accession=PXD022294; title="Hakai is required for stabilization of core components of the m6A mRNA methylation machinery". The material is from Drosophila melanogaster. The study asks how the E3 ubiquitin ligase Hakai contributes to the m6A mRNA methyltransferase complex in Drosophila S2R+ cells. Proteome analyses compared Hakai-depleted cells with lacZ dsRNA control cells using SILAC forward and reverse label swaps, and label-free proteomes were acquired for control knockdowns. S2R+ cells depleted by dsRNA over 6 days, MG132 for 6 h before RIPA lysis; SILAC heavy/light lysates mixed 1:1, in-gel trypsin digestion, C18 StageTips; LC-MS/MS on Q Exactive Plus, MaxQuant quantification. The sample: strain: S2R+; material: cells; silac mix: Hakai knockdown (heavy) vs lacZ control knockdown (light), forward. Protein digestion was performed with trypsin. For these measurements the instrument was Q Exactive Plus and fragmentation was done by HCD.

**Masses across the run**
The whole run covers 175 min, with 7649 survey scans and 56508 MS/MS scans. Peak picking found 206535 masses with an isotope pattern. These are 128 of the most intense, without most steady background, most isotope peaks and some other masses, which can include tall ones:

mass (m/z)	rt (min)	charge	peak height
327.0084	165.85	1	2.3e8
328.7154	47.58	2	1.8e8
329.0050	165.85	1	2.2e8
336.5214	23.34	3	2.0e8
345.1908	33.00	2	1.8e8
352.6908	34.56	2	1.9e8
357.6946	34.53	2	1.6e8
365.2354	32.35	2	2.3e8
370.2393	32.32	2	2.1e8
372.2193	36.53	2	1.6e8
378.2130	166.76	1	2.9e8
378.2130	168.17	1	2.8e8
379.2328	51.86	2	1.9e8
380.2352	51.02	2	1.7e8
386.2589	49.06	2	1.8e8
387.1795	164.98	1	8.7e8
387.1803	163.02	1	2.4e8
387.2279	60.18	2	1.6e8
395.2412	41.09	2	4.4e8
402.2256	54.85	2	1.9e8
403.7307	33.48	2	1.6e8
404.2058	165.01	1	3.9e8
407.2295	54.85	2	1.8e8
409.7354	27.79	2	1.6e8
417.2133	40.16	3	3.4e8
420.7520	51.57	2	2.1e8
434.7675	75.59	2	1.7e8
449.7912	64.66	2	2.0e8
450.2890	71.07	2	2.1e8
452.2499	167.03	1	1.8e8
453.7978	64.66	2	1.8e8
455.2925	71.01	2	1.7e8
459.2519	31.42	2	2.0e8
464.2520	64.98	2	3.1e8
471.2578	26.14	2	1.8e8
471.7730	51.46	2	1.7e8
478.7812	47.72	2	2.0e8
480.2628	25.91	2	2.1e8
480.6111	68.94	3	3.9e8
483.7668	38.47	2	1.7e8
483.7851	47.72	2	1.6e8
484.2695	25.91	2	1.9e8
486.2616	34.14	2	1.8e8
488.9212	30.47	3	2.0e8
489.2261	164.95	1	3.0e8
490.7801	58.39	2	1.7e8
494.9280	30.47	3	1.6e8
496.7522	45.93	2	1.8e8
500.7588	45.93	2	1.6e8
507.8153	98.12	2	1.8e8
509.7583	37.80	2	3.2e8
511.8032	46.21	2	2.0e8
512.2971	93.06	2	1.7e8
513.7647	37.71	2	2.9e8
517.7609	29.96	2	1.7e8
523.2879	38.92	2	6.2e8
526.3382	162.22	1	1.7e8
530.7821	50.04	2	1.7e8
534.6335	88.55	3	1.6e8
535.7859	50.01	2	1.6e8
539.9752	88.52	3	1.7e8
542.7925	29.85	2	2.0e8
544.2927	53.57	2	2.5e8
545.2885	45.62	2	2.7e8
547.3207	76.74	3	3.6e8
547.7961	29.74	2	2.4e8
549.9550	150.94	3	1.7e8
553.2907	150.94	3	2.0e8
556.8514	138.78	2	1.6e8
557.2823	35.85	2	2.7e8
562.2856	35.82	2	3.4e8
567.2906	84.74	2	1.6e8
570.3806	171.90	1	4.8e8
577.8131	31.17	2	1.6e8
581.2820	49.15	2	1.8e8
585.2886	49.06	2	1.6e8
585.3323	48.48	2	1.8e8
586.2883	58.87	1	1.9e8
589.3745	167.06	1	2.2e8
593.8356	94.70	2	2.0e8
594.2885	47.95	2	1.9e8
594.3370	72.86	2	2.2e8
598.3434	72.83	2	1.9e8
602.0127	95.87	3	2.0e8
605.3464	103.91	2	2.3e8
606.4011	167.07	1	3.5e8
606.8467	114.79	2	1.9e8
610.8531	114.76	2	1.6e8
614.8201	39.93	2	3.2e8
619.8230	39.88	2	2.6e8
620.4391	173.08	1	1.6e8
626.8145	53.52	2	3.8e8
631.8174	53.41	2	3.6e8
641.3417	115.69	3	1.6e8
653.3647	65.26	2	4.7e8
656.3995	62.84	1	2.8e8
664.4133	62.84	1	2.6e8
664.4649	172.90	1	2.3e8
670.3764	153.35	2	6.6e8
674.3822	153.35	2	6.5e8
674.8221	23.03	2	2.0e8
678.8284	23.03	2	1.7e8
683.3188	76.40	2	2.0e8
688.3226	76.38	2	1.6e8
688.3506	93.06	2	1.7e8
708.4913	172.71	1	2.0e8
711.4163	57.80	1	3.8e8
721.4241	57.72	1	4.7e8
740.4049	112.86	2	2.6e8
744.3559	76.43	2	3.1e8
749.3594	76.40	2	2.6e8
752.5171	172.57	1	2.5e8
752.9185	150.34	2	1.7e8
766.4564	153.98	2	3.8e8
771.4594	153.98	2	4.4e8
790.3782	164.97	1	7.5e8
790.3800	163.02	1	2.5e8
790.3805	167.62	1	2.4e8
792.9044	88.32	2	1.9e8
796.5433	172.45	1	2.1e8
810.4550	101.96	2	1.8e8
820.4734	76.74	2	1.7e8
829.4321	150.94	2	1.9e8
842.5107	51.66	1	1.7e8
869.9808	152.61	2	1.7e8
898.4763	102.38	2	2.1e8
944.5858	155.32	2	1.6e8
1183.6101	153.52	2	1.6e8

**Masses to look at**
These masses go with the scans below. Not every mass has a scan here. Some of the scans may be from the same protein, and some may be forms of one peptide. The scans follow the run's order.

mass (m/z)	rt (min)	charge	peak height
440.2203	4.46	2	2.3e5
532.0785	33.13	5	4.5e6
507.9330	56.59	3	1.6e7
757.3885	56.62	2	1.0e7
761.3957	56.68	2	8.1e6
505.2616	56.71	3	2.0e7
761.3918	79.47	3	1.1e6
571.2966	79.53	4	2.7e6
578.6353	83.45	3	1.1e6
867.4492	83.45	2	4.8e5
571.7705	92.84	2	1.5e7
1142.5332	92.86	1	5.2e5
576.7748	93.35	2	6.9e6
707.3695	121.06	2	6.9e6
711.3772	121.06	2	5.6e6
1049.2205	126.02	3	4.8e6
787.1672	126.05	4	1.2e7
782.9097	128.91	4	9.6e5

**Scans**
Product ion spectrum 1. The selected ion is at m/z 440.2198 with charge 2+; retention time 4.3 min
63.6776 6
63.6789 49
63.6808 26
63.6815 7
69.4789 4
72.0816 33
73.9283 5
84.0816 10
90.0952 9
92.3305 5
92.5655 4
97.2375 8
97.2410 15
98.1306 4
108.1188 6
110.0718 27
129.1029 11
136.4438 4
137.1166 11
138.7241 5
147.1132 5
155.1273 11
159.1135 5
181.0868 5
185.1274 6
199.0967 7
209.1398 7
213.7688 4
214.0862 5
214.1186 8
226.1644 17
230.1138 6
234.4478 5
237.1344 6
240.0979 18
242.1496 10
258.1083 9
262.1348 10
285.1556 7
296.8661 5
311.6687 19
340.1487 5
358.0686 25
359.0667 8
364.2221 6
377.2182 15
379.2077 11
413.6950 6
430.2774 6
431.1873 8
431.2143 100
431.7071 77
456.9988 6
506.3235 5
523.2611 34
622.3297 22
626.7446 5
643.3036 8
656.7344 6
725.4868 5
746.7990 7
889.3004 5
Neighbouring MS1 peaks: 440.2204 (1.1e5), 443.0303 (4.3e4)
Sequences that fit:
* QEVGSHGR[+10.0083], 0.98
From: serine--tRNA ligase (SerRS, Q9VQL1)
Explained peaks: 72.0816 (imm V), 110.0718 (imm H), 185.1274 (y1+), 230.1138 (a2+), 240.0979 (b2-H2O+), 242.1496 (y2+), 258.1083 (b2+), 262.1348 (y5++), 311.6687 (y6++), 340.1487 (b3-NH3+), 379.2077 (y3+), 431.2143 (parent-H2O++), 431.7071 (parent-NH3++), 523.2611 (y5+), 622.3297 (y6+)

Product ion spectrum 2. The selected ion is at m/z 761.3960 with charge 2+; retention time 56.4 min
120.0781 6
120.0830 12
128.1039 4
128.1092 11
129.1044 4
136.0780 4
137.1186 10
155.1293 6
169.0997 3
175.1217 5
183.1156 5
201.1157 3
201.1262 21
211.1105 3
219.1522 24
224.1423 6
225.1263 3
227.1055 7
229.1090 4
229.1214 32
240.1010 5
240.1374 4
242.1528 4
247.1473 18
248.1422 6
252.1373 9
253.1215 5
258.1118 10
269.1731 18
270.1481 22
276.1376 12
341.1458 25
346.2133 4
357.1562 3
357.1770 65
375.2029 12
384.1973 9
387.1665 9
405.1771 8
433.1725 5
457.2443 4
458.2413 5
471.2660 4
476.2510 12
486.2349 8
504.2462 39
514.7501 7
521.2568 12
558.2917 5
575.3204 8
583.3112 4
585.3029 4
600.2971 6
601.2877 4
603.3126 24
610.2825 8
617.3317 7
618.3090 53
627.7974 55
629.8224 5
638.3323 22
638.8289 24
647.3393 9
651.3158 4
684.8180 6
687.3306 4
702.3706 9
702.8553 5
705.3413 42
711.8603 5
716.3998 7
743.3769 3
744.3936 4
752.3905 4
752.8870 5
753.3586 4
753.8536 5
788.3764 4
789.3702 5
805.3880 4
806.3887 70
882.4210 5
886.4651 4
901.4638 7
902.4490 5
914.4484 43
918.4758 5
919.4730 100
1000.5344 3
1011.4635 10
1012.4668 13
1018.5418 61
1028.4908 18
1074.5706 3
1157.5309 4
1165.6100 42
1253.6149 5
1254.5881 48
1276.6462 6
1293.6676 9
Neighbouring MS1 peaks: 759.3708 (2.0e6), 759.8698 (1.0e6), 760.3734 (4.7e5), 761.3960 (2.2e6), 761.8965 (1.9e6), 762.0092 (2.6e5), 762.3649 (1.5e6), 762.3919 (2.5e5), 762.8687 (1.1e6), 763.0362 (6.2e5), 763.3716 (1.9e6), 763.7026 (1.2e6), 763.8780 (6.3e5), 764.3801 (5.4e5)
Sequences that fit:
* VEQFVLTSPHDNK[+8.0142], 0.99
From: serine--tRNA ligase (SerRS, Q9VQL1)
Explained peaks: 120.0830 (imm F), 155.1293 (y1+), 201.1262 (a2+), 211.1105 (b2-H2O+), 229.1214 (b2+), 269.1731 (y2+), 357.1770 (b3+), 375.2029 (internal-QFV), 384.1973 (y3+), 387.1665 (internal-EQF-H2O), 405.1771 (internal-EQF), 476.2510 (a4+), 486.2349 (b4-H2O+), 504.2462 (b4+), 521.2568 (y4+), 575.3204 (a5+), 583.3112 (y10++), 585.3029 (b5-H2O+), 600.2971 (y5-H2O+), 601.2877 (y5-NH3+), 603.3126 (b5+), 618.3090 (y5+), 638.3323 (y11-H2O++), 638.8289 (y11-NH3++), 647.3393 (y11++), 687.3306 (y6-H2O+), 702.8553 (y12-H2O++), 705.3413 (y6+), 711.8603 (y12++), 716.3998 (b6+), 752.3905 (parent-H2O++), 752.8870 (parent-NH3++), 788.3764 (y7-H2O+), 789.3702 (y7-NH3+), 806.3887 (y7+), 886.4651 (b8-H2O+), 901.4638 (y8-H2O+), 902.4490 (y8-NH3+), 919.4730 (y8+), 1000.5344 (y9-H2O+), 1018.5418 (y9+), 1165.6100 (y10+), 1253.6149 (b11+), 1276.6462 (y11-NH3+), 1293.6676 (y11+)

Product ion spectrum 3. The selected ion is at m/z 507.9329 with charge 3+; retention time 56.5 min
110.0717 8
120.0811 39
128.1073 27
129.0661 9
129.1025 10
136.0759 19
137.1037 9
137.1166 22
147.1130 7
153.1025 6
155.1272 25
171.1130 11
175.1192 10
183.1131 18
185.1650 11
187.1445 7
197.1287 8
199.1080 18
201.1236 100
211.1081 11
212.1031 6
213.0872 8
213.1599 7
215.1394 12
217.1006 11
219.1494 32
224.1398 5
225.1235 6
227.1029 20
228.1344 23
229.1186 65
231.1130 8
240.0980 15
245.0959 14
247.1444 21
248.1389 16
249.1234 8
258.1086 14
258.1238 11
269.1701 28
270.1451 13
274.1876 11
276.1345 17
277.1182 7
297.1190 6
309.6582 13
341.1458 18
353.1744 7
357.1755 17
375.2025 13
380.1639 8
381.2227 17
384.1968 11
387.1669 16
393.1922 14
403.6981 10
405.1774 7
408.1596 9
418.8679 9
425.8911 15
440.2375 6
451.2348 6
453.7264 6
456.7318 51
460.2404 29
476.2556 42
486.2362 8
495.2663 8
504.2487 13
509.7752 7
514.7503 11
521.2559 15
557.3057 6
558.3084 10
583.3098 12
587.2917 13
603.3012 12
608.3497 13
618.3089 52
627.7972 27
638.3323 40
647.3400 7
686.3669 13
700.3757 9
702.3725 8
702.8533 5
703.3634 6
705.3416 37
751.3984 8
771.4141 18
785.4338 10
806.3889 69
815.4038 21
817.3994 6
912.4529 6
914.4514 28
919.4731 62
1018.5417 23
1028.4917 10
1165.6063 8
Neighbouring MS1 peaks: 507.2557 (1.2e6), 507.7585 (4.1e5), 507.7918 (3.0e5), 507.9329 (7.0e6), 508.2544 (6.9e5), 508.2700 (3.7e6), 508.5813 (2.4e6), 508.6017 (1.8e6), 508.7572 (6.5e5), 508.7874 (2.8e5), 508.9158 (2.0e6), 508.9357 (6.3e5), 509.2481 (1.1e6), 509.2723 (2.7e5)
Same neutral mass as scan 2, at another charge and at about the same time. The peaks in common include that scan's y5+, y6+, y7+, y8+, y9+, y10+, y10++ and y11++.
Sequences that fit:
* VEQFVLTSPHDNK[+8.0142], 0.99
From: serine--tRNA ligase (SerRS, Q9VQL1)
Explained peaks: 110.0717 (imm H), 120.0811 (imm F), 137.1166 (y1-H2O+), 155.1272 (y1+), 185.1650 (internal-VL-CO), 187.1445 (internal-LT-CO), 197.1287 (internal-LT-H2O), 201.1236 (a2+), 211.1081 (b2-H2O+), 213.1599 (internal-VL), 215.1394 (internal-LT), 219.1494 (internal-FV-CO), 229.1186 (b2+), 240.0980 (internal-EQ-H2O), 247.1444 (internal-FV), 248.1389 (internal-QF-CO), 258.1086 (internal-EQ), 269.1701 (y2+), 276.1345 (internal-QF), 309.6582 (y5++), 353.1744 (y6++), 357.1755 (b3+), 375.2025 (internal-QFV), 384.1968 (y3+), 387.1669 (internal-EQF-H2O), 403.6981 (y7++), 405.1774 (internal-EQF), 451.2348 (y8-H2O++), 460.2404 (y8++), 486.2362 (b4-H2O+), 504.2487 (b4+), 509.7752 (y9++), 521.2559 (y4+), 583.3098 (y10++), 618.3089 (y5+), 638.3323 (y11-H2O++), 647.3400 (y11++), 702.8533 (y12-H2O++), 705.3416 (y6+), 806.3889 (y7+), 919.4731 (y8+), 1018.5417 (y9+), 1165.6063 (y10+)

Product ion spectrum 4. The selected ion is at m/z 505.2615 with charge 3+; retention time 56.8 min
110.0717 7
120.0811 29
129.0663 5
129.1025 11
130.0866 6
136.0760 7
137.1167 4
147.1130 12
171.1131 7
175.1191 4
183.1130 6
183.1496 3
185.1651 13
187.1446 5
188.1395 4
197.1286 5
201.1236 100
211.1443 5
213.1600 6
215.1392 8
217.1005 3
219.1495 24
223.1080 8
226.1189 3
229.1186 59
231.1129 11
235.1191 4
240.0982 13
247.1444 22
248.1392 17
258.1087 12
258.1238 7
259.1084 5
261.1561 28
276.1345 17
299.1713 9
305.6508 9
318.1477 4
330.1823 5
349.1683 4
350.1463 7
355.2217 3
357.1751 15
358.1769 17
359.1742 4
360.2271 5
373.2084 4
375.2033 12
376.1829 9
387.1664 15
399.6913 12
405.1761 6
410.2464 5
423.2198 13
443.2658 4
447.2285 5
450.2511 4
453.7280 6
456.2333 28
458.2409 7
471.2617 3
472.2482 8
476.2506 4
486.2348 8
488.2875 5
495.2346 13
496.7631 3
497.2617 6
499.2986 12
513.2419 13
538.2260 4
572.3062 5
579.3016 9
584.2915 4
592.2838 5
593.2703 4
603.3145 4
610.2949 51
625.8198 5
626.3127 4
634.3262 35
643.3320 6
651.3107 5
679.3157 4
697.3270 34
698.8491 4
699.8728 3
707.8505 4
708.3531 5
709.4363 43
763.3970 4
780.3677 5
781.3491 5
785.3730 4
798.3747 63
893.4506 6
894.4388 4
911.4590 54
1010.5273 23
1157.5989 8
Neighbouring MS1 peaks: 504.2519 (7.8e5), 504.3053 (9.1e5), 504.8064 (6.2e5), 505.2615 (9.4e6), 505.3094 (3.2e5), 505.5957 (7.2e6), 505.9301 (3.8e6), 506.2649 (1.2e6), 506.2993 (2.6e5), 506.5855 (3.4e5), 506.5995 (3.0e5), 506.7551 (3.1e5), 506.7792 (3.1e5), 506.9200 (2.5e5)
Against scan 3, this peptide measures about 8.01 Da lighter. Shared peaks include that scan's b2+ and b3+. Shifted by that mass: that scan's y1+ to 147.1130, y2+ to 261.1561, y3+ to 376.1829, y4+ to 513.2419, y5+ to 610.2949.
Sequences that fit:
* VEQFVLTSPHDNK, 0.99
From: serine--tRNA ligase (SerRS, Q9VQL1)
Explained peaks: 110.0717 (imm H), 120.0811 (imm F), 129.1025 (y1-H2O+), 130.0866 (y1-NH3+), 147.1130 (y1+), 185.1651 (internal-VL-CO), 187.1446 (internal-LT-CO), 197.1286 (internal-LT-H2O), 201.1236 (a2+), 213.1600 (internal-VL), 215.1392 (internal-LT), 219.1495 (internal-FV-CO), 229.1186 (b2+), 235.1191 (internal-PH), 240.0982 (internal-EQ-H2O), 247.1444 (internal-FV), 248.1392 (internal-QF-CO), 258.1087 (internal-EQ), 261.1561 (y2+), 276.1345 (internal-QF), 305.6508 (y5++), 349.1683 (y6++), 350.1463 (internal-PHD), 357.1751 (b3+), 360.2271 (internal-FVL), 375.2033 (internal-QFV), 376.1829 (y3+), 387.1664 (internal-EQF-H2O), 399.6913 (y7++), 405.1761 (internal-EQF), 447.2285 (y8-H2O++), 456.2333 (y8++), 486.2348 (b4-H2O+), 488.2875 (internal-QFVL), 495.2346 (y4-H2O+), 496.7631 (y9-H2O++), 513.2419 (y4+), 579.3016 (y10++), 592.2838 (y5-H2O+), 593.2703 (y5-NH3+), 603.3145 (b5+), 610.2949 (y5+), 634.3262 (y11-H2O++), 643.3320 (y11++), 679.3157 (y6-H2O+), 697.3270 (y6+), 698.8491 (y12-H2O++), 707.8505 (y12++), 708.3531 (y12++ isotope), 780.3677 (y7-H2O+), 781.3491 (y7-NH3+), 798.3747 (y7+), 893.4506 (y8-H2O+), 894.4388 (y8-NH3+), 911.4590 (y8+), 1010.5273 (y9+), 1157.5989 (y10+)

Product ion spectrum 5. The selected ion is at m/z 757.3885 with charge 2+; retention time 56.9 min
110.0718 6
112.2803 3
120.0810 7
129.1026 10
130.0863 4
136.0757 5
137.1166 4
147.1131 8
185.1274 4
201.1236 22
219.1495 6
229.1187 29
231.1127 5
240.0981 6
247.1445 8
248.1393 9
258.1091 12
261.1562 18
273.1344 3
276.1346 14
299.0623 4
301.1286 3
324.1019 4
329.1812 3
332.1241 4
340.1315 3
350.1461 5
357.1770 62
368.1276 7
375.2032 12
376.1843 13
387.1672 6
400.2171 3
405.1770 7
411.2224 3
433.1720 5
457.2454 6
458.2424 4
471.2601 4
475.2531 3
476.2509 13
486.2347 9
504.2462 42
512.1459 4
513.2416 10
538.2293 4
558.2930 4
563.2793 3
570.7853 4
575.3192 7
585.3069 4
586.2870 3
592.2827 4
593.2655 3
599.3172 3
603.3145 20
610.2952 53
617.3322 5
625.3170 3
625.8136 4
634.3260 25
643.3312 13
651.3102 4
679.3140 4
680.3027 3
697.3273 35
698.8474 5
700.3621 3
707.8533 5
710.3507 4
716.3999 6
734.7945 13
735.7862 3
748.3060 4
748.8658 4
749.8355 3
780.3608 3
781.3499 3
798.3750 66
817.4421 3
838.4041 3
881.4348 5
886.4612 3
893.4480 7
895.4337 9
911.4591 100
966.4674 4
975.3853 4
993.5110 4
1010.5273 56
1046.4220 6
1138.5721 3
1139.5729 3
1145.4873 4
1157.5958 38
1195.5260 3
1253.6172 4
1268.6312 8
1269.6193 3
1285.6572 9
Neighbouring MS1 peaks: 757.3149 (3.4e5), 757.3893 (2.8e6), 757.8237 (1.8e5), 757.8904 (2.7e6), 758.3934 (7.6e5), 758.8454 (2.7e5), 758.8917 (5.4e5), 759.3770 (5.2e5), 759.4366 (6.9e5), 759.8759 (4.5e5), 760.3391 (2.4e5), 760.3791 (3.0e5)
The same neutral mass as scan 4, at another charge and at about the same time. Recurring here: that scan's y5+, y6+, y7+, y8+, y9+, y10+, y11++ and y12++.
Sequences that fit:
* VEQFVLTSPHDNK, 0.99
From: serine--tRNA ligase (SerRS, Q9VQL1)
Explained peaks: 110.0718 (imm H), 120.0810 (imm F), 129.1026 (y1-H2O+), 130.0863 (y1-NH3+), 147.1131 (y1+), 201.1236 (a2+), 219.1495 (internal-FV-CO), 229.1187 (b2+), 240.0981 (internal-EQ-H2O), 247.1445 (internal-FV), 248.1393 (internal-QF-CO), 258.1091 (internal-EQ), 261.1562 (y2+), 276.1346 (internal-QF), 329.1812 (a3+), 350.1461 (internal-PHD), 357.1770 (b3+), 375.2032 (internal-QFV), 376.1843 (y3+), 387.1672 (internal-EQF-H2O), 405.1770 (internal-EQF), 476.2509 (a4+), 486.2347 (b4-H2O+), 504.2462 (b4+), 513.2416 (y4+), 570.7853 (y10-NH3++), 575.3192 (a5+), 585.3069 (b5-H2O+), 586.2870 (b5-NH3+), 592.2827 (y5-H2O+), 593.2655 (y5-NH3+), 603.3145 (b5+), 610.2952 (y5+), 634.3260 (y11-H2O++), 643.3312 (y11++), 679.3140 (y6-H2O+), 680.3027 (y6-NH3+), 697.3273 (y6+), 698.8474 (y12-H2O++), 707.8533 (y12++), 716.3999 (b6+), 780.3608 (y7-H2O+), 781.3499 (y7-NH3+), 798.3750 (y7+), 817.4421 (b7+), 886.4612 (b8-H2O+), 893.4480 (y8-H2O+), 911.4591 (y8+), 1010.5273 (y9+), 1157.5958 (y10+), 1253.6172 (b11+), 1268.6312 (y11-NH3+), 1285.6572 (y11+)

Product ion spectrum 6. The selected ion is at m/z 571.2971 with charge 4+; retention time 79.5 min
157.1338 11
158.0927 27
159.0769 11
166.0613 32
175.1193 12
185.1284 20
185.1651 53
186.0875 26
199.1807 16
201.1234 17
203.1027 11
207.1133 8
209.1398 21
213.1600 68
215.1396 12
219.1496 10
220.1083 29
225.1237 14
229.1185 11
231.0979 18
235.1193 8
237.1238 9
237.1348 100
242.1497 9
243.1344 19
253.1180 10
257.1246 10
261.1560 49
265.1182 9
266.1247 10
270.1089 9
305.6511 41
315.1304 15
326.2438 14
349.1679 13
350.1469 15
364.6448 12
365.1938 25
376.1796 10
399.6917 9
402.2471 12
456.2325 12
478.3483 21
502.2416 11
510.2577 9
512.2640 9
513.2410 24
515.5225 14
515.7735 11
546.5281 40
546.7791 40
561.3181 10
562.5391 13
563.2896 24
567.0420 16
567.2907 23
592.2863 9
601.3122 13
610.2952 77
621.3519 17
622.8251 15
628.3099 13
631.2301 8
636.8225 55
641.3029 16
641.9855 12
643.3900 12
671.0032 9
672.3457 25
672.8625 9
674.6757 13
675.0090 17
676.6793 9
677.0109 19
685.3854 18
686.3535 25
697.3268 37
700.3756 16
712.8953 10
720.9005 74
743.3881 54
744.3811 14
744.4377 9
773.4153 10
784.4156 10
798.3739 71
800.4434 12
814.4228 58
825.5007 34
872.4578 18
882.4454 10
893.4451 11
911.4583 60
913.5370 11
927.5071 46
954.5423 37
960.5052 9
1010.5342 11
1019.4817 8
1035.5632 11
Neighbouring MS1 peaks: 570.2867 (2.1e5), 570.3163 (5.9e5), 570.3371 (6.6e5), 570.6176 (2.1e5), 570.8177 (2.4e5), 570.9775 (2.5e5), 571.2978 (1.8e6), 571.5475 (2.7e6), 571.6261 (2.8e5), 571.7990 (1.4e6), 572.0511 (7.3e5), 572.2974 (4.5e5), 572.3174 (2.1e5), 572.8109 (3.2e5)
Relative to scan 4, this peptide measures about 768.40 Da heavier. The peaks in common include that scan's y5++, y6+, y6++, y7+, y7++, y8+, y8++ and y9+.
Sequences that fit:
* VHQFEKVEQFVLTSPHDNK, 0.99
From: serine--tRNA ligase (SerRS, Q9VQL1)
Explained peaks: 209.1398 (a2+), 237.1348 (b2+), 257.1246 (y4++), 261.1560 (y2+), 305.6511 (y5++), 349.1679 (y6++), 350.1469 (internal-PHD), 365.1938 (b3+), 376.1796 (y3+), 399.6917 (y7++), 456.2325 (y8++), 512.2640 (b4+), 513.2410 (y4+), 546.5281 (y18++++), 546.7791 (y18++++ isotope), 563.2896 (b9++), 567.0420 (parent-NH3++++), 567.2907 (parent-NH3++++ isotope), 592.2863 (y5-H2O+), 610.2952 (y5+), 628.3099 (b10-NH3++), 636.8225 (b10++), 641.3029 (b5+), 674.6757 (b17+++), 675.0090 (b17+++ isotope), 686.3535 (b11++), 697.3268 (y6+), 784.4156 (b13-H2O++), 798.3739 (y7+), 893.4451 (y8-H2O+), 911.4583 (y8+), 1010.5342 (y9+)

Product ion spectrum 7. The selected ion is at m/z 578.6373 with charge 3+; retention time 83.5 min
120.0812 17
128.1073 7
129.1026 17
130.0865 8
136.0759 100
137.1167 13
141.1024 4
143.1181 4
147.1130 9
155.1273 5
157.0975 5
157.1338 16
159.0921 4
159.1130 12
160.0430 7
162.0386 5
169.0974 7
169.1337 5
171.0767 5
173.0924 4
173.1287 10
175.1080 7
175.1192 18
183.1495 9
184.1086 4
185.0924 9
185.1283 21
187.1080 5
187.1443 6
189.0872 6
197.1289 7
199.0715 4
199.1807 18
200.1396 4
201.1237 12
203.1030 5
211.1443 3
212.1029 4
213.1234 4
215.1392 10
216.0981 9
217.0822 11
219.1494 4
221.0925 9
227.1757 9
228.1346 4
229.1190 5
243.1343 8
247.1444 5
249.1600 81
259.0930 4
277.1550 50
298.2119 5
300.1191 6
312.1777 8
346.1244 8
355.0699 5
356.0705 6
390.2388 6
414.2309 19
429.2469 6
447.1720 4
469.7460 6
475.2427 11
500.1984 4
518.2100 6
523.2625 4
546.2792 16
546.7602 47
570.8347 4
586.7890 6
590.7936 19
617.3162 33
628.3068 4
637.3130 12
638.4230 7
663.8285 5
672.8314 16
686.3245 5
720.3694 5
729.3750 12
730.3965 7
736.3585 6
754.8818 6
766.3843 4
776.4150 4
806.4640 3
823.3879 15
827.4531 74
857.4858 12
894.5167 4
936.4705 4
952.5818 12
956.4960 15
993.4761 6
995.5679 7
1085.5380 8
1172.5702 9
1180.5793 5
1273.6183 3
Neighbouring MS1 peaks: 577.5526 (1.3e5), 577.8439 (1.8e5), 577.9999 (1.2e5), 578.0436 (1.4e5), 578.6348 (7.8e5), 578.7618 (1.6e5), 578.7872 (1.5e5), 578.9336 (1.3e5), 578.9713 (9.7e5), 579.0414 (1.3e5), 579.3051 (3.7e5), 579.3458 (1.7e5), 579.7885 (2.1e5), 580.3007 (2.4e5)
Sequences that fit:
* YLIATSEQ[+0.9840]PIAAYHR, 0.99
From: serine--tRNA ligase (SerRS, Q9VQL1)
Explained peaks: 136.0759 (imm Y), 157.1338 (internal-IA-CO), 171.0767 (internal-TS-H2O), 173.0924 (internal-AT), 175.1192 (y1+), 183.1495 (internal-PI-CO), 185.1283 (internal-IA), 189.0872 (internal-TS), 199.0715 (internal-SE-H2O), 199.1807 (internal-LI-CO), 211.1443 (internal-PI), 217.0822 (internal-SE), 227.1757 (internal-LI), 249.1600 (a2+), 259.0930 (internal-EQ[+0.9840]), 277.1550 (b2+), 298.2119 (internal-LIA), 312.1777 (y2+), 346.1244 (internal-SEQ[+0.9840]), 390.2388 (b3+), 414.2309 (y7++), 447.1720 (internal-TSEQ[+0.9840]), 475.2427 (y3+), 546.2792 (y4+), 586.7890 (y10++), 617.3162 (y5+), 628.3068 (y11-H2O++), 637.3130 (y11++), 663.8285 (y12-H2O++), 672.8314 (y12++), 720.3694 (y13-H2O++), 729.3750 (y13++), 730.3965 (y6+), 827.4531 (y7+), 956.4960 (y8+), 1085.5380 (y9+), 1172.5702 (y10+), 1273.6183 (y11+)

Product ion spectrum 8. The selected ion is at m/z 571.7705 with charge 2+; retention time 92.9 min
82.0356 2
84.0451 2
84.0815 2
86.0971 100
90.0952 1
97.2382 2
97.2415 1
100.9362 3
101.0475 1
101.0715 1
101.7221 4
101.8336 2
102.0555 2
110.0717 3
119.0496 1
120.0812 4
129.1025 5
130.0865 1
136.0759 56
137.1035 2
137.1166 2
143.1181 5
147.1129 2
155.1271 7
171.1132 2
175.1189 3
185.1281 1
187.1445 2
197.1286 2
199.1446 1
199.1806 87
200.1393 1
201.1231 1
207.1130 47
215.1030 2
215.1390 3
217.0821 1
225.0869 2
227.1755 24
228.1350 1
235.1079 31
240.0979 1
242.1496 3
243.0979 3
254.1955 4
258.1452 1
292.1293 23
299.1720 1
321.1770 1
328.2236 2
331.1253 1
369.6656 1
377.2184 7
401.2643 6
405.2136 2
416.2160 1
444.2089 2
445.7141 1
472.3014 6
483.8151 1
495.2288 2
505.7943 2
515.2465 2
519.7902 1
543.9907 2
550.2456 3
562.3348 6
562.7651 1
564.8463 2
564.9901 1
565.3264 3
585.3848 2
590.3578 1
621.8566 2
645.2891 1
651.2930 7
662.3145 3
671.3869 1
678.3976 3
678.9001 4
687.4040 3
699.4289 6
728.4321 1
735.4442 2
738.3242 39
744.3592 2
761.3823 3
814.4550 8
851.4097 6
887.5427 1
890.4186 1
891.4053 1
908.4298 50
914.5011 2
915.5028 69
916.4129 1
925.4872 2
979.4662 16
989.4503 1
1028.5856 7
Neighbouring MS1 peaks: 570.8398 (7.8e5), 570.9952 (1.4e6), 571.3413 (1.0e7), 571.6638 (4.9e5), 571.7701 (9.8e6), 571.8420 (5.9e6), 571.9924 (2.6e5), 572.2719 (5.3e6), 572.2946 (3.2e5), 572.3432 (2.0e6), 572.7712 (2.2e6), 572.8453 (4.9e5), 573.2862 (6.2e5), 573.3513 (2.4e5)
Sequences that fit:
* YAGLSTC[+125.0477]FR, 0.99
From: serine--tRNA ligase (SerRS, Q9VQL1)
Explained peaks: 86.0971 (imm L/I), 120.0812 (imm F), 136.0759 (imm Y), 143.1181 (internal-GL-CO), 171.1132 (internal-GL), 175.1189 (y1+), 201.1231 (internal-LS), 207.1130 (a2+), 235.1079 (b2+), 242.1496 (internal-AGL), 258.1452 (internal-GLS), 292.1293 (b3+), 369.6656 (y5++), 377.2184 (a4+), 405.2136 (b4+), 445.7141 (y7-H2O++), 550.2456 (y3+), 562.7651 (parent-H2O++), 651.2930 (y4+), 738.3242 (y5+), 851.4097 (y6+), 890.4186 (y7-H2O+), 891.4053 (y7-NH3+), 908.4298 (y7+), 979.4662 (y8+)

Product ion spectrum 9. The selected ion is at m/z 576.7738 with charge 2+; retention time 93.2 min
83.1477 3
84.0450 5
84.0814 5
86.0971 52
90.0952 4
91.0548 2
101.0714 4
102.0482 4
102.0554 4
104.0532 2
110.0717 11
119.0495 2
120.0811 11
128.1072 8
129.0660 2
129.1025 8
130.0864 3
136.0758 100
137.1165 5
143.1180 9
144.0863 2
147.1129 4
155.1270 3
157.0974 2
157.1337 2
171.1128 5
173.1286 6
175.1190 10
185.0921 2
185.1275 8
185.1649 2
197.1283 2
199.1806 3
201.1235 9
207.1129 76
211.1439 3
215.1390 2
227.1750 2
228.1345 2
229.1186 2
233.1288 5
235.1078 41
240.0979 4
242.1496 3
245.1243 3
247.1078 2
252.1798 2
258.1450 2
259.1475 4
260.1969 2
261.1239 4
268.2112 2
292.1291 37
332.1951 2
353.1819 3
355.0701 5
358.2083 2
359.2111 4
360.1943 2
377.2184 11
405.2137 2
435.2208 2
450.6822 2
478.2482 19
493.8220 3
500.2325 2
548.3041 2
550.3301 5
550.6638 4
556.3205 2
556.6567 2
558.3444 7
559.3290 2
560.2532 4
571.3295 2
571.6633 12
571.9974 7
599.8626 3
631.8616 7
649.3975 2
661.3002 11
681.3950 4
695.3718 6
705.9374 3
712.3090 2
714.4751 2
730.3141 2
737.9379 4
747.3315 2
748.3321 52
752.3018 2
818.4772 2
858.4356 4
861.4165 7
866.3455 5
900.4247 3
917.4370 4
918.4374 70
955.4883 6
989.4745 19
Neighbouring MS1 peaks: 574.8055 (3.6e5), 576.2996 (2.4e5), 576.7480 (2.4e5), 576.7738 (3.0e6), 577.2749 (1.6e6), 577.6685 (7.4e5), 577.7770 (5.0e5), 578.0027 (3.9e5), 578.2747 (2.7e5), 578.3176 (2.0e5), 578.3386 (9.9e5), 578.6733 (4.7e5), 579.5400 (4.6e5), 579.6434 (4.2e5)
Compared with scan 8, this peptide measures about 10.01 Da heavier. The peaks in common include that scan's b2+, b3+ and b4+. Moved by the same mass: that scan's y1+ to 185.1275, y3+ to 560.2532, y4+ to 661.3002, y5+ to 748.3321, y6+ to 861.4165.
Sequences that fit:
* YAGLSTC[+125.0477]FR[+10.0083], 0.99
From: serine--tRNA ligase (SerRS, Q9VQL1)
Explained peaks: 86.0971 (imm L/I), 101.0714 (internal-AG-CO), 120.0811 (imm F), 129.0660 (internal-AG), 136.0758 (imm Y), 143.1180 (internal-GL-CO), 171.1128 (internal-GL), 173.1286 (internal-LS-CO), 185.1275 (y1+), 201.1235 (internal-LS), 207.1129 (a2+), 235.1078 (b2+), 242.1496 (internal-AGL), 258.1450 (internal-GLS), 292.1291 (b3+), 332.1951 (y2+), 377.2184 (a4+), 405.2137 (b4+), 560.2532 (y3+), 661.3002 (y4+), 748.3321 (y5+), 861.4165 (y6+), 900.4247 (y7-H2O+), 918.4374 (y7+), 989.4745 (y8+)

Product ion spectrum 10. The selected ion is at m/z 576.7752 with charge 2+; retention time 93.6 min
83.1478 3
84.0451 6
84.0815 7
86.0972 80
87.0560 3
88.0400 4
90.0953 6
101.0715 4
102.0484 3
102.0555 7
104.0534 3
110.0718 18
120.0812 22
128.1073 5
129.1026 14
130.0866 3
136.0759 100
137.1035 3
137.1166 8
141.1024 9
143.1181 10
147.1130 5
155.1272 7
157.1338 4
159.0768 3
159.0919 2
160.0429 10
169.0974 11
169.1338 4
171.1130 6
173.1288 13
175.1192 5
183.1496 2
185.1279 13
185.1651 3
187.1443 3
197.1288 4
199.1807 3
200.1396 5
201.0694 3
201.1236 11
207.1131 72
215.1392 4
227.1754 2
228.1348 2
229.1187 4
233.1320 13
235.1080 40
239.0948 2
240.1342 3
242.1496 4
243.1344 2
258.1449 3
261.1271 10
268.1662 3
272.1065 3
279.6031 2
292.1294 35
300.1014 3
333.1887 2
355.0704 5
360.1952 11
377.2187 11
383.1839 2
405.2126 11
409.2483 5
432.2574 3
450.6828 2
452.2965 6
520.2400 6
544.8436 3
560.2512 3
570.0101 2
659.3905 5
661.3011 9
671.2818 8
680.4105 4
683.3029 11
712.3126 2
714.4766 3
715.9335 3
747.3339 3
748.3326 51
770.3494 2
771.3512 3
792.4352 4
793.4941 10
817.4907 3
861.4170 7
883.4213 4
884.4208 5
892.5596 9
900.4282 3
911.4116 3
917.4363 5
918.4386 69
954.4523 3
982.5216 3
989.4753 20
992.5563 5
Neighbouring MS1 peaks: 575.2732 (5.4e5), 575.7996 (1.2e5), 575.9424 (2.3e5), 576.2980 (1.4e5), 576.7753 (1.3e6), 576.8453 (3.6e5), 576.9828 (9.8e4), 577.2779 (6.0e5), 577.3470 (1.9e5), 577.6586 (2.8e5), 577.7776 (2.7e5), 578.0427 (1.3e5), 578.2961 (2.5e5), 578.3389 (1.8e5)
The same precursor as scan 9 and at about the same time. Shared peaks include scan 9's b4+, y1+, y3+, y4+, y5+, y6+, y7+ and y8+.
Sequences that fit:
* YAGLSTC[+125.0477]FR[+10.0083], 0.99
From: serine--tRNA ligase (SerRS, Q9VQL1)
Explained peaks: 86.0972 (imm L/I), 120.0812 (imm F), 136.0759 (imm Y), 143.1181 (internal-GL-CO), 171.1130 (internal-GL), 173.1288 (internal-LS-CO), 185.1279 (y1+), 201.1236 (internal-LS), 207.1131 (a2+), 235.1080 (b2+), 240.1342 (internal-GLS-H2O), 242.1496 (internal-AGL), 258.1449 (internal-GLS), 292.1294 (b3+), 377.2187 (a4+), 405.2126 (b4+), 560.2512 (y3+), 661.3011 (y4+), 748.3326 (y5+), 861.4170 (y6+), 900.4282 (y7-H2O+), 918.4386 (y7+), 989.4753 (y8+)

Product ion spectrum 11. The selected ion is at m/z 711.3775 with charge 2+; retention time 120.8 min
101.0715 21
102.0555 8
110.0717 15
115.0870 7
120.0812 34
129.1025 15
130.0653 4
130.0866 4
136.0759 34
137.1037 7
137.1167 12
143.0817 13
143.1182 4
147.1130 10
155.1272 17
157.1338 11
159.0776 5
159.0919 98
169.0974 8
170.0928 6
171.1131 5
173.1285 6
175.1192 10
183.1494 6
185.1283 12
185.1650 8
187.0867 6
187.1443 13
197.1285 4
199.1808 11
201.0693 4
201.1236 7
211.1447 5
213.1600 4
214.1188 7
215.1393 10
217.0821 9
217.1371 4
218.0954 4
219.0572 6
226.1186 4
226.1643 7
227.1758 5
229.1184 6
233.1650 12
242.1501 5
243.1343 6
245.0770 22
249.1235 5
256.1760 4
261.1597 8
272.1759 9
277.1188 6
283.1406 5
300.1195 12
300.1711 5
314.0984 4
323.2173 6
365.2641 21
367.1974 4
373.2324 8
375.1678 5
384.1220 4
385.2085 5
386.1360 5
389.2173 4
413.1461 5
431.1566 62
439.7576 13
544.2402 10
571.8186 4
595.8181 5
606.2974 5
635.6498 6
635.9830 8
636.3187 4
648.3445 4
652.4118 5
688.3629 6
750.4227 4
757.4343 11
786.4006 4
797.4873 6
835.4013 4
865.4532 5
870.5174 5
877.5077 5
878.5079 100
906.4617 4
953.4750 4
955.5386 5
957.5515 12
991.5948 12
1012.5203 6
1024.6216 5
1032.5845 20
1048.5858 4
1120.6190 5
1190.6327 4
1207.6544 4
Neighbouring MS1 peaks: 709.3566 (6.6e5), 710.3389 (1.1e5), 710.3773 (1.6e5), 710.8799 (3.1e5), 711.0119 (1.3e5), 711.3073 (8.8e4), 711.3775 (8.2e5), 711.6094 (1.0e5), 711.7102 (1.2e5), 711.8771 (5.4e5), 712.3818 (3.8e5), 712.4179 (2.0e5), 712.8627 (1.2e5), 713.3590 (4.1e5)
Sequences that fit:
* DEWLPESSLPIK[+8.0142], 0.99
From: serine--tRNA ligase (SerRS, Q9VQL1)
Explained peaks: 102.0555 (imm E), 137.1167 (y1-H2O+), 155.1272 (y1+), 159.0919 (imm W), 217.0821 (a2+), 245.0770 (b2+), 365.2641 (y3+), 385.2085 (internal-SSLP), 413.1461 (b3-H2O+), 431.1566 (b3+), 439.7576 (y8++), 544.2402 (b4+), 652.4118 (y6+), 878.5079 (y8+), 991.5948 (y9+)

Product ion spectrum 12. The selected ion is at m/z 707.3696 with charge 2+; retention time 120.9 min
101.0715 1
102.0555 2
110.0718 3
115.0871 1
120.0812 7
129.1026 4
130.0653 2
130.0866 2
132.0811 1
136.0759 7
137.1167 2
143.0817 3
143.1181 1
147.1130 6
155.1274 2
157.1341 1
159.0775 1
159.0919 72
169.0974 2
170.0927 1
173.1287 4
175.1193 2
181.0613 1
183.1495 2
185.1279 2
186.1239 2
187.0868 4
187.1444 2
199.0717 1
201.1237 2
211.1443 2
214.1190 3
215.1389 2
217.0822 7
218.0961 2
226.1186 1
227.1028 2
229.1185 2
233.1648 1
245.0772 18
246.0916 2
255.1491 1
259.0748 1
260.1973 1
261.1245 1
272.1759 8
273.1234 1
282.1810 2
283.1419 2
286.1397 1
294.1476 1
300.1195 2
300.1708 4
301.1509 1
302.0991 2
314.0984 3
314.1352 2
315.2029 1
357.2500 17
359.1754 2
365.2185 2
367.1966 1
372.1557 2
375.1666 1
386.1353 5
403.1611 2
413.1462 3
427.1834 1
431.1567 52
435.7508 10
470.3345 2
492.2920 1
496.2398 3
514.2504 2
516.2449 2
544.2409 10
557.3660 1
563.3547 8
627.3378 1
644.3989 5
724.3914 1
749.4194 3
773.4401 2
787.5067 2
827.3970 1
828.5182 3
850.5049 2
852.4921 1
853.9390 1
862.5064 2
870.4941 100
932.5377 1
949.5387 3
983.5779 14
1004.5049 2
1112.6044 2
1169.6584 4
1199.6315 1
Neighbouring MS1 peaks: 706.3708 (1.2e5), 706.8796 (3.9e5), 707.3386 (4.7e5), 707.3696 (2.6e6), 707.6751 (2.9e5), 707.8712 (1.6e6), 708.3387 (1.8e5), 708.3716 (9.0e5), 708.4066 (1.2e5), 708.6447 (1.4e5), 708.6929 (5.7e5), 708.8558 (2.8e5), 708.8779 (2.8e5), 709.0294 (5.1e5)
Compared with scan 11, the neutral mass is about 8.02 Da lighter. Recurring here: scan 11's b2+, b3+ and b4+. Shifted by that mass, divided by the ion's charge: that scan's y1+ to 147.1130, y3+ to 357.2500, y6+ to 644.3989, y8+ to 870.4941, y8++ to 435.7508.
Sequences that fit:
* DEWLPESSLPIK, 0.99
From: serine--tRNA ligase (SerRS, Q9VQL1)
Explained peaks: 102.0555 (imm E), 129.1026 (y1-H2O+), 130.0866 (y1-NH3+), 147.1130 (y1+), 159.0919 (imm W), 173.1287 (internal-SL-CO), 183.1495 (internal-LP-CO), 201.1237 (internal-SL), 211.1443 (internal-LP), 217.0822 (a2+), 227.1028 (internal-PE), 245.0772 (b2+), 260.1973 (y2+), 272.1759 (internal-WL-CO), 300.1708 (internal-WL), 314.1352 (internal-PES), 357.2500 (y3+), 403.1611 (a3+), 413.1462 (b3-H2O+), 431.1567 (b3+), 435.7508 (y8++), 470.3345 (y4+), 492.2920 (y9++), 514.2504 (internal-PESSL), 516.2449 (a4+), 544.2409 (b4+), 557.3660 (y5+), 644.3989 (y6+), 773.4401 (y7+), 870.4941 (y8+), 983.5779 (y9+), 1169.6584 (y10+)

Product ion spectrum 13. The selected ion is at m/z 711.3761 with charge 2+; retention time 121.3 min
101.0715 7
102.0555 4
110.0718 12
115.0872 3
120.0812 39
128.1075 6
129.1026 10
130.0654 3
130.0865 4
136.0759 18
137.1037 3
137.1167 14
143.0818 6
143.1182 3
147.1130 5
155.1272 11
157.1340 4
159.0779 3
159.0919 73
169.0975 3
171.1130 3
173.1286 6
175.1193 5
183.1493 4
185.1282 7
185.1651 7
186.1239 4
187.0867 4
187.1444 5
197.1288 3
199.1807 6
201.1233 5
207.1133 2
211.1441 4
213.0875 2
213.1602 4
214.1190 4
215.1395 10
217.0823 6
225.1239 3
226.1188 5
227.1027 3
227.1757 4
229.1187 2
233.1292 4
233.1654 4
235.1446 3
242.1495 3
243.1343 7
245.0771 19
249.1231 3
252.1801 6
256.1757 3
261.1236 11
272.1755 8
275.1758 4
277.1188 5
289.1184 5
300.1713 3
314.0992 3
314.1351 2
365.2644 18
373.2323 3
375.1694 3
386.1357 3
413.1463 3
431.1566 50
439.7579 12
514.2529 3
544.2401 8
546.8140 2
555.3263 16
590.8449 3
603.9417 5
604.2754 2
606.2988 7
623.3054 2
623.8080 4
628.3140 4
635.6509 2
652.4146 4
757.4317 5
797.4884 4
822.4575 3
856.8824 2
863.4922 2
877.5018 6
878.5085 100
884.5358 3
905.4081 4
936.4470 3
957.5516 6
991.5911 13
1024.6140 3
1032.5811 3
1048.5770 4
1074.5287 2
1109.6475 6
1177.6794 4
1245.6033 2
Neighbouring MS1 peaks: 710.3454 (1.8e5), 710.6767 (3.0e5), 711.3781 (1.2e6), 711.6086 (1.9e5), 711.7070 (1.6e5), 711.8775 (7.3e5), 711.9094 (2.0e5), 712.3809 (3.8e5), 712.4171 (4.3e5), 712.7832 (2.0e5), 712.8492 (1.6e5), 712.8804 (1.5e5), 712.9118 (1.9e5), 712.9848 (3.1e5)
The same precursor as scan 11 and at about the same time. Recurring here: that scan's b3+, b4+, y1+, y3+, y6+, y8+, y8++ and y9+.
Sequences that fit:
* DEWLPESSLPIK[+8.0142], 0.99
From: serine--tRNA ligase (SerRS, Q9VQL1)
Explained peaks: 102.0555 (imm E), 137.1167 (y1-H2O+), 155.1272 (y1+), 159.0919 (imm W), 173.1286 (internal-SL-CO), 183.1493 (internal-LP-CO), 201.1233 (internal-SL), 211.1441 (internal-LP), 217.0823 (a2+), 227.1027 (internal-PE), 245.0771 (b2+), 272.1755 (internal-WL-CO), 300.1713 (internal-WL), 314.1351 (internal-PES), 365.2644 (y3+), 413.1463 (b3-H2O+), 431.1566 (b3+), 439.7579 (y8++), 514.2529 (internal-PESSL), 544.2401 (b4+), 652.4146 (y6+), 878.5085 (y8+), 991.5911 (y9+), 1177.6794 (y10+)

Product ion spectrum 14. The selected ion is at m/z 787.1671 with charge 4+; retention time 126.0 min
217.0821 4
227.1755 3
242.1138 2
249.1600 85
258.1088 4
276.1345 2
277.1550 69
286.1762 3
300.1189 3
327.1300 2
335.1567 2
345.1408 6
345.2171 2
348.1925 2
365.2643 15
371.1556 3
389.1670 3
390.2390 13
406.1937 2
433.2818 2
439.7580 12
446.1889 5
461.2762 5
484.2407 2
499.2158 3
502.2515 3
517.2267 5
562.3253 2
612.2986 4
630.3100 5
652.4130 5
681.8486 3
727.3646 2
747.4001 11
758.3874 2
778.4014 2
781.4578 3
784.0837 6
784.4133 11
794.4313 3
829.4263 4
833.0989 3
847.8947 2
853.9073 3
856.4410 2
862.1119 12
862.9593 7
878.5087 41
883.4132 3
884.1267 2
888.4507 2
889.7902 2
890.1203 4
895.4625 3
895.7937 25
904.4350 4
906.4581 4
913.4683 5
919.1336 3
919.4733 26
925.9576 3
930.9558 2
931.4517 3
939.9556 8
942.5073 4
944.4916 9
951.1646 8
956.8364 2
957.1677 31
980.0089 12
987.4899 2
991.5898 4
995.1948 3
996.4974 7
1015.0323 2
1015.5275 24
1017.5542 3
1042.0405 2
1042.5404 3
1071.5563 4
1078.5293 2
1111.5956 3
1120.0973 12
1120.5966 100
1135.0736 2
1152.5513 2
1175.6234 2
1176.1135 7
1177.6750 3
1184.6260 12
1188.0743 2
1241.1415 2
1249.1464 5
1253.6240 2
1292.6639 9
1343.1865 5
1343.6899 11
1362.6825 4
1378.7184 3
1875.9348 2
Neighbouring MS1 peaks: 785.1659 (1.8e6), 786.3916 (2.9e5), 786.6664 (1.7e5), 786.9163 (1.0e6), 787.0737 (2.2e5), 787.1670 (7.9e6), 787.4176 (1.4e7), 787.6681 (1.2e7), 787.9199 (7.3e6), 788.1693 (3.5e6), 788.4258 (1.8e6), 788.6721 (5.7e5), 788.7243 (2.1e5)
Compared with scan 11, the neutral mass is about 1723.90 Da heavier. Shared peaks include that scan's y3+, y6+, y8+, y8++ and y9+.
Sequences that fit:
* YLIATSEQPIAAYHR[+10.0083]DEWLPESSLPIK[+8.0142], 0.99
From: serine--tRNA ligase (SerRS, Q9VQL1)
Explained peaks: 217.0821 (internal-SE), 227.1755 (internal-LI), 249.1600 (a2+), 258.1088 (internal-EQ), 277.1550 (b2+), 286.1762 (internal-IAT), 327.1300 (internal-SEQ-H2O), 345.1408 (internal-SEQ), 365.2643 (y3+), 389.1670 (internal-ATSE), 390.2390 (b3+), 433.2818 (a4+), 439.7580 (y8++), 446.1889 (internal-TSEQ), 461.2762 (b4+), 562.3253 (b5+), 652.4130 (y6+), 747.4001 (y19+++), 778.4014 (b7+), 781.4578 (y7+), 794.4313 (y13++), 833.0989 (y21+++), 862.1119 (y22+++), 862.9593 (b15++), 878.5087 (y8+), 888.4507 (b8-H2O+), 895.7937 (y23+++), 906.4581 (b8+), 919.4733 (y24+++), 944.4916 (y15++), 957.1677 (y25+++), 980.0089 (y16++), 991.5898 (y9+), 1015.5275 (y17++), 1111.5956 (y19-H2O++), 1120.5966 (y19++), 1175.6234 (y20-H2O++), 1176.1135 (y20-NH3++), 1177.6750 (y10+), 1184.6260 (y20++), 1249.1464 (y21++), 1292.6639 (y22++), 1343.1865 (y23++), 1343.6899 (y23++ isotope), 1378.7184 (y24++)

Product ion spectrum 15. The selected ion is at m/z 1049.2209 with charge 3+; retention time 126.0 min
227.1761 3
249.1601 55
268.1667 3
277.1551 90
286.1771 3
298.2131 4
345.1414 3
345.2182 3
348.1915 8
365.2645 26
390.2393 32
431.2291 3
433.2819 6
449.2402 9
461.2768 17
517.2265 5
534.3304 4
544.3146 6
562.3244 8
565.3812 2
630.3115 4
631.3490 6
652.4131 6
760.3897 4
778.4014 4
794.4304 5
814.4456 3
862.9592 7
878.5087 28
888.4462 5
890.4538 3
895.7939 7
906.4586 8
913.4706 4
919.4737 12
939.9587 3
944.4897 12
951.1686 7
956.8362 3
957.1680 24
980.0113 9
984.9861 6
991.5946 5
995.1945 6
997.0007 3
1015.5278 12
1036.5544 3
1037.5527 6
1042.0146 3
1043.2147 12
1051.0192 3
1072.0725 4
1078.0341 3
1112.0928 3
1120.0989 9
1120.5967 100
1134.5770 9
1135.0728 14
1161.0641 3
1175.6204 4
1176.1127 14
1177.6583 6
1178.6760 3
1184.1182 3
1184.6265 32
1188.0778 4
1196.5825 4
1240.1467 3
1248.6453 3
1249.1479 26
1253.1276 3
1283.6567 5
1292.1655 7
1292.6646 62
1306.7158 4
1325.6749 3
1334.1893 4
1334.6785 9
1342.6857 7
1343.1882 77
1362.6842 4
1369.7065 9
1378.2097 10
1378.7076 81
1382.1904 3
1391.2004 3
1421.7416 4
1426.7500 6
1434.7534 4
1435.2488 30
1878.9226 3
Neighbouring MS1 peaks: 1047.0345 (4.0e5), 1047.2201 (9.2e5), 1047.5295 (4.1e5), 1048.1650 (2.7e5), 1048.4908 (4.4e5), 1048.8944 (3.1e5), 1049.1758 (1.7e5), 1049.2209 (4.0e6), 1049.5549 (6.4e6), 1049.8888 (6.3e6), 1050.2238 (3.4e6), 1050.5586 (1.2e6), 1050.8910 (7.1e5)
The same neutral mass as scan 14, in a different charge state and at about the same time. Recurring here: scan 14's y19++, y20++, y21++, y22++, y23++, y24++, y24+++ and y25+++.
Sequences that fit:
* YLIATSEQPIAAYHR[+10.0083]DEWLPESSLPIK[+8.0142], 0.99
From: serine--tRNA ligase (SerRS, Q9VQL1)
Explained peaks: 227.1761 (internal-LI), 249.1601 (a2+), 268.1667 (internal-IAT-H2O), 277.1551 (b2+), 286.1771 (internal-IAT), 298.2131 (internal-LIA), 345.1414 (internal-SEQ), 365.2645 (y3+), 390.2393 (b3+), 433.2819 (a4+), 461.2768 (b4+), 534.3304 (a5+), 544.3146 (b5-H2O+), 562.3244 (b5+), 565.3812 (y5+), 631.3490 (b6-H2O+), 652.4131 (y6+), 760.3897 (b7-H2O+), 778.4014 (b7+), 794.4304 (y13++), 862.9592 (b15++), 878.5087 (y8+), 888.4462 (b8-H2O+), 906.4586 (b8+), 919.4737 (y24+++), 944.4897 (y15++), 957.1680 (y25+++), 980.0113 (y16++), 984.9861 (b17++), 991.5946 (y9+), 1015.5278 (y17++), 1043.2147 (parent-H2O+++), 1072.0725 (y18++), 1078.0341 (b18++), 1112.0928 (y19-NH3++), 1120.5967 (y19++), 1134.5770 (b19++), 1135.0728 (b19++ isotope), 1175.6204 (y20-H2O++), 1176.1127 (y20-NH3++), 1184.6265 (y20++), 1240.1467 (y21-H2O++), 1249.1479 (y21++), 1283.6567 (y22-H2O++), 1292.6646 (y22++), 1306.7158 (y11+), 1334.1893 (y23-H2O++), 1334.6785 (y23-NH3++), 1343.1882 (y23++), 1369.7065 (y24-H2O++), 1378.7076 (y24++), 1382.1904 (b24-H2O++), 1391.2004 (b24++), 1421.7416 (b13+), 1435.2488 (y25++)

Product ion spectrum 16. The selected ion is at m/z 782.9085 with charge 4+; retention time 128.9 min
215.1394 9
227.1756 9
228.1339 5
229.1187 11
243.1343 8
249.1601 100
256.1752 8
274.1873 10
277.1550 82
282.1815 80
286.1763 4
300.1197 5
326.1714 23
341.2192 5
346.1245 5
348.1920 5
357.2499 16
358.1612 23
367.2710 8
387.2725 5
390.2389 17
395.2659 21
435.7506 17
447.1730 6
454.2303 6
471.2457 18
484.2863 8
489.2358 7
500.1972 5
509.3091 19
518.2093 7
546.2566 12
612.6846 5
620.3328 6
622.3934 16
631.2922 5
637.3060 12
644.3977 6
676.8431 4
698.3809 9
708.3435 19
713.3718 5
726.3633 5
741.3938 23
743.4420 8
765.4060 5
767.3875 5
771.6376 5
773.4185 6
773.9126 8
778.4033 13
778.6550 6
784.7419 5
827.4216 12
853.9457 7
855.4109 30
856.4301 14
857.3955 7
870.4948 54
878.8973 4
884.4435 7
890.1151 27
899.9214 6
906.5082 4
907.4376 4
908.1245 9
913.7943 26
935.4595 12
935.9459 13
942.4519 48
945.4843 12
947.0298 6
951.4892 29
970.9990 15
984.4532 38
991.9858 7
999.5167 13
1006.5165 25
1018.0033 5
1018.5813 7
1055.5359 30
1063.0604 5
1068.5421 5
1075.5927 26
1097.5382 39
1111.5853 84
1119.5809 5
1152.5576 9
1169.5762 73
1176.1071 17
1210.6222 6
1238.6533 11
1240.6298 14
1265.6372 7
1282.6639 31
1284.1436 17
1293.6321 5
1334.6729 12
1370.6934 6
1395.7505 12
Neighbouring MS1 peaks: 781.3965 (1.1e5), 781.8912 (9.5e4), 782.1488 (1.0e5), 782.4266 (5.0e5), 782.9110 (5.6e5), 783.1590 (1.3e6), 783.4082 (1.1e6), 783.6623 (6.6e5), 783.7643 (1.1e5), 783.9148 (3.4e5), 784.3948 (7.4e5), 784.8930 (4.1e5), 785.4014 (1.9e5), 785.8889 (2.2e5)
Compared with scan 7, the neutral mass is about 1394.71 Da heavier. The peaks in common include scan 7's b2+ and b3+. Shifted by that mass, divided by the ion's charge: that scan's y7++ to 1111.5853 (y19++ here), y10++ to 1284.1436 (y22++ here), y11++ to 1334.6729 (y23++ here).
Sequences that fit:
* YLIATSEQ[+0.9840]PIAAYHRDEWLPESSLPIK, 0.99
From: serine--tRNA ligase (SerRS, Q9VQL1)
Explained peaks: 227.1756 (internal-LI), 249.1601 (a2+), 277.1550 (b2+), 282.1815 (internal-PIA), 286.1763 (internal-IAT), 346.1245 (internal-SEQ[+0.9840]), 357.2499 (y3+), 390.2389 (b3+), 435.7506 (y8++), 447.1730 (internal-TSEQ[+0.9840]), 644.3977 (y6+), 741.3938 (y19+++), 778.4033 (b7+), 778.6550 (parent-NH3++++), 827.4216 (y21+++), 853.9457 (y14++), 856.4301 (y22+++), 870.4948 (y8+), 890.1151 (y23+++), 907.4376 (b8+), 913.7943 (y24+++), 951.4892 (y25+++), 970.9990 (y16++), 1006.5165 (y17++), 1063.0604 (y18++), 1111.5853 (y19++), 1169.5762 (b20-H2O++), 1176.1071 (y20++), 1240.6298 (y21++), 1284.1436 (y22++), 1334.6729 (y23++)

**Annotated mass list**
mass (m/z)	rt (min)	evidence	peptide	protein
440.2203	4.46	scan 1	QEVGSHGR[+10.0083]	SerRS
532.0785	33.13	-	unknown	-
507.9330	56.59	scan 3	VEQFVLTSPHDNK[+8.0142]	SerRS
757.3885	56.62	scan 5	VEQFVLTSPHDNK	SerRS
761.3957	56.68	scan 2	VEQFVLTSPHDNK[+8.0142]	SerRS
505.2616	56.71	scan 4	VEQFVLTSPHDNK	SerRS
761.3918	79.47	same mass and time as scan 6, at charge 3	VHQFEKVEQFVLTSPHDNK	SerRS
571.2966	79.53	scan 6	VHQFEKVEQFVLTSPHDNK	SerRS
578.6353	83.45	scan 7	YLIATSEQ[+0.9840]PIAAYHR	SerRS
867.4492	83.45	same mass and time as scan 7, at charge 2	YLIATSEQ[+0.9840]PIAAYHR	SerRS
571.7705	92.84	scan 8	YAGLSTC[+125.0477]FR	SerRS
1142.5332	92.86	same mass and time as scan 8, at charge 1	YAGLSTC[+125.0477]FR	SerRS
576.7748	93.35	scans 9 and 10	YAGLSTC[+125.0477]FR[+10.0083]	SerRS
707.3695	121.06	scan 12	DEWLPESSLPIK	SerRS
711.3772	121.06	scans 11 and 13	DEWLPESSLPIK[+8.0142]	SerRS
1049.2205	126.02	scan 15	YLIATSEQPIAAYHR[+10.0083]DEWLPESSLPIK[+8.0142]	SerRS
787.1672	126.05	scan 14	YLIATSEQPIAAYHR[+10.0083]DEWLPESSLPIK[+8.0142]	SerRS
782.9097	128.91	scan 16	YLIATSEQ[+0.9840]PIAAYHRDEWLPESSLPIK	SerRS

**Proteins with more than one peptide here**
- Scans 1, 2, 3, 4, 5, 6, 7, 8, 9, 10, 11, 12, 13, 14, 15 and 16: 7 peptides of serine--tRNA ligase (SerRS, Q9VQL1). These scans cover residues 268-311 and 319-337 of its 501 residues.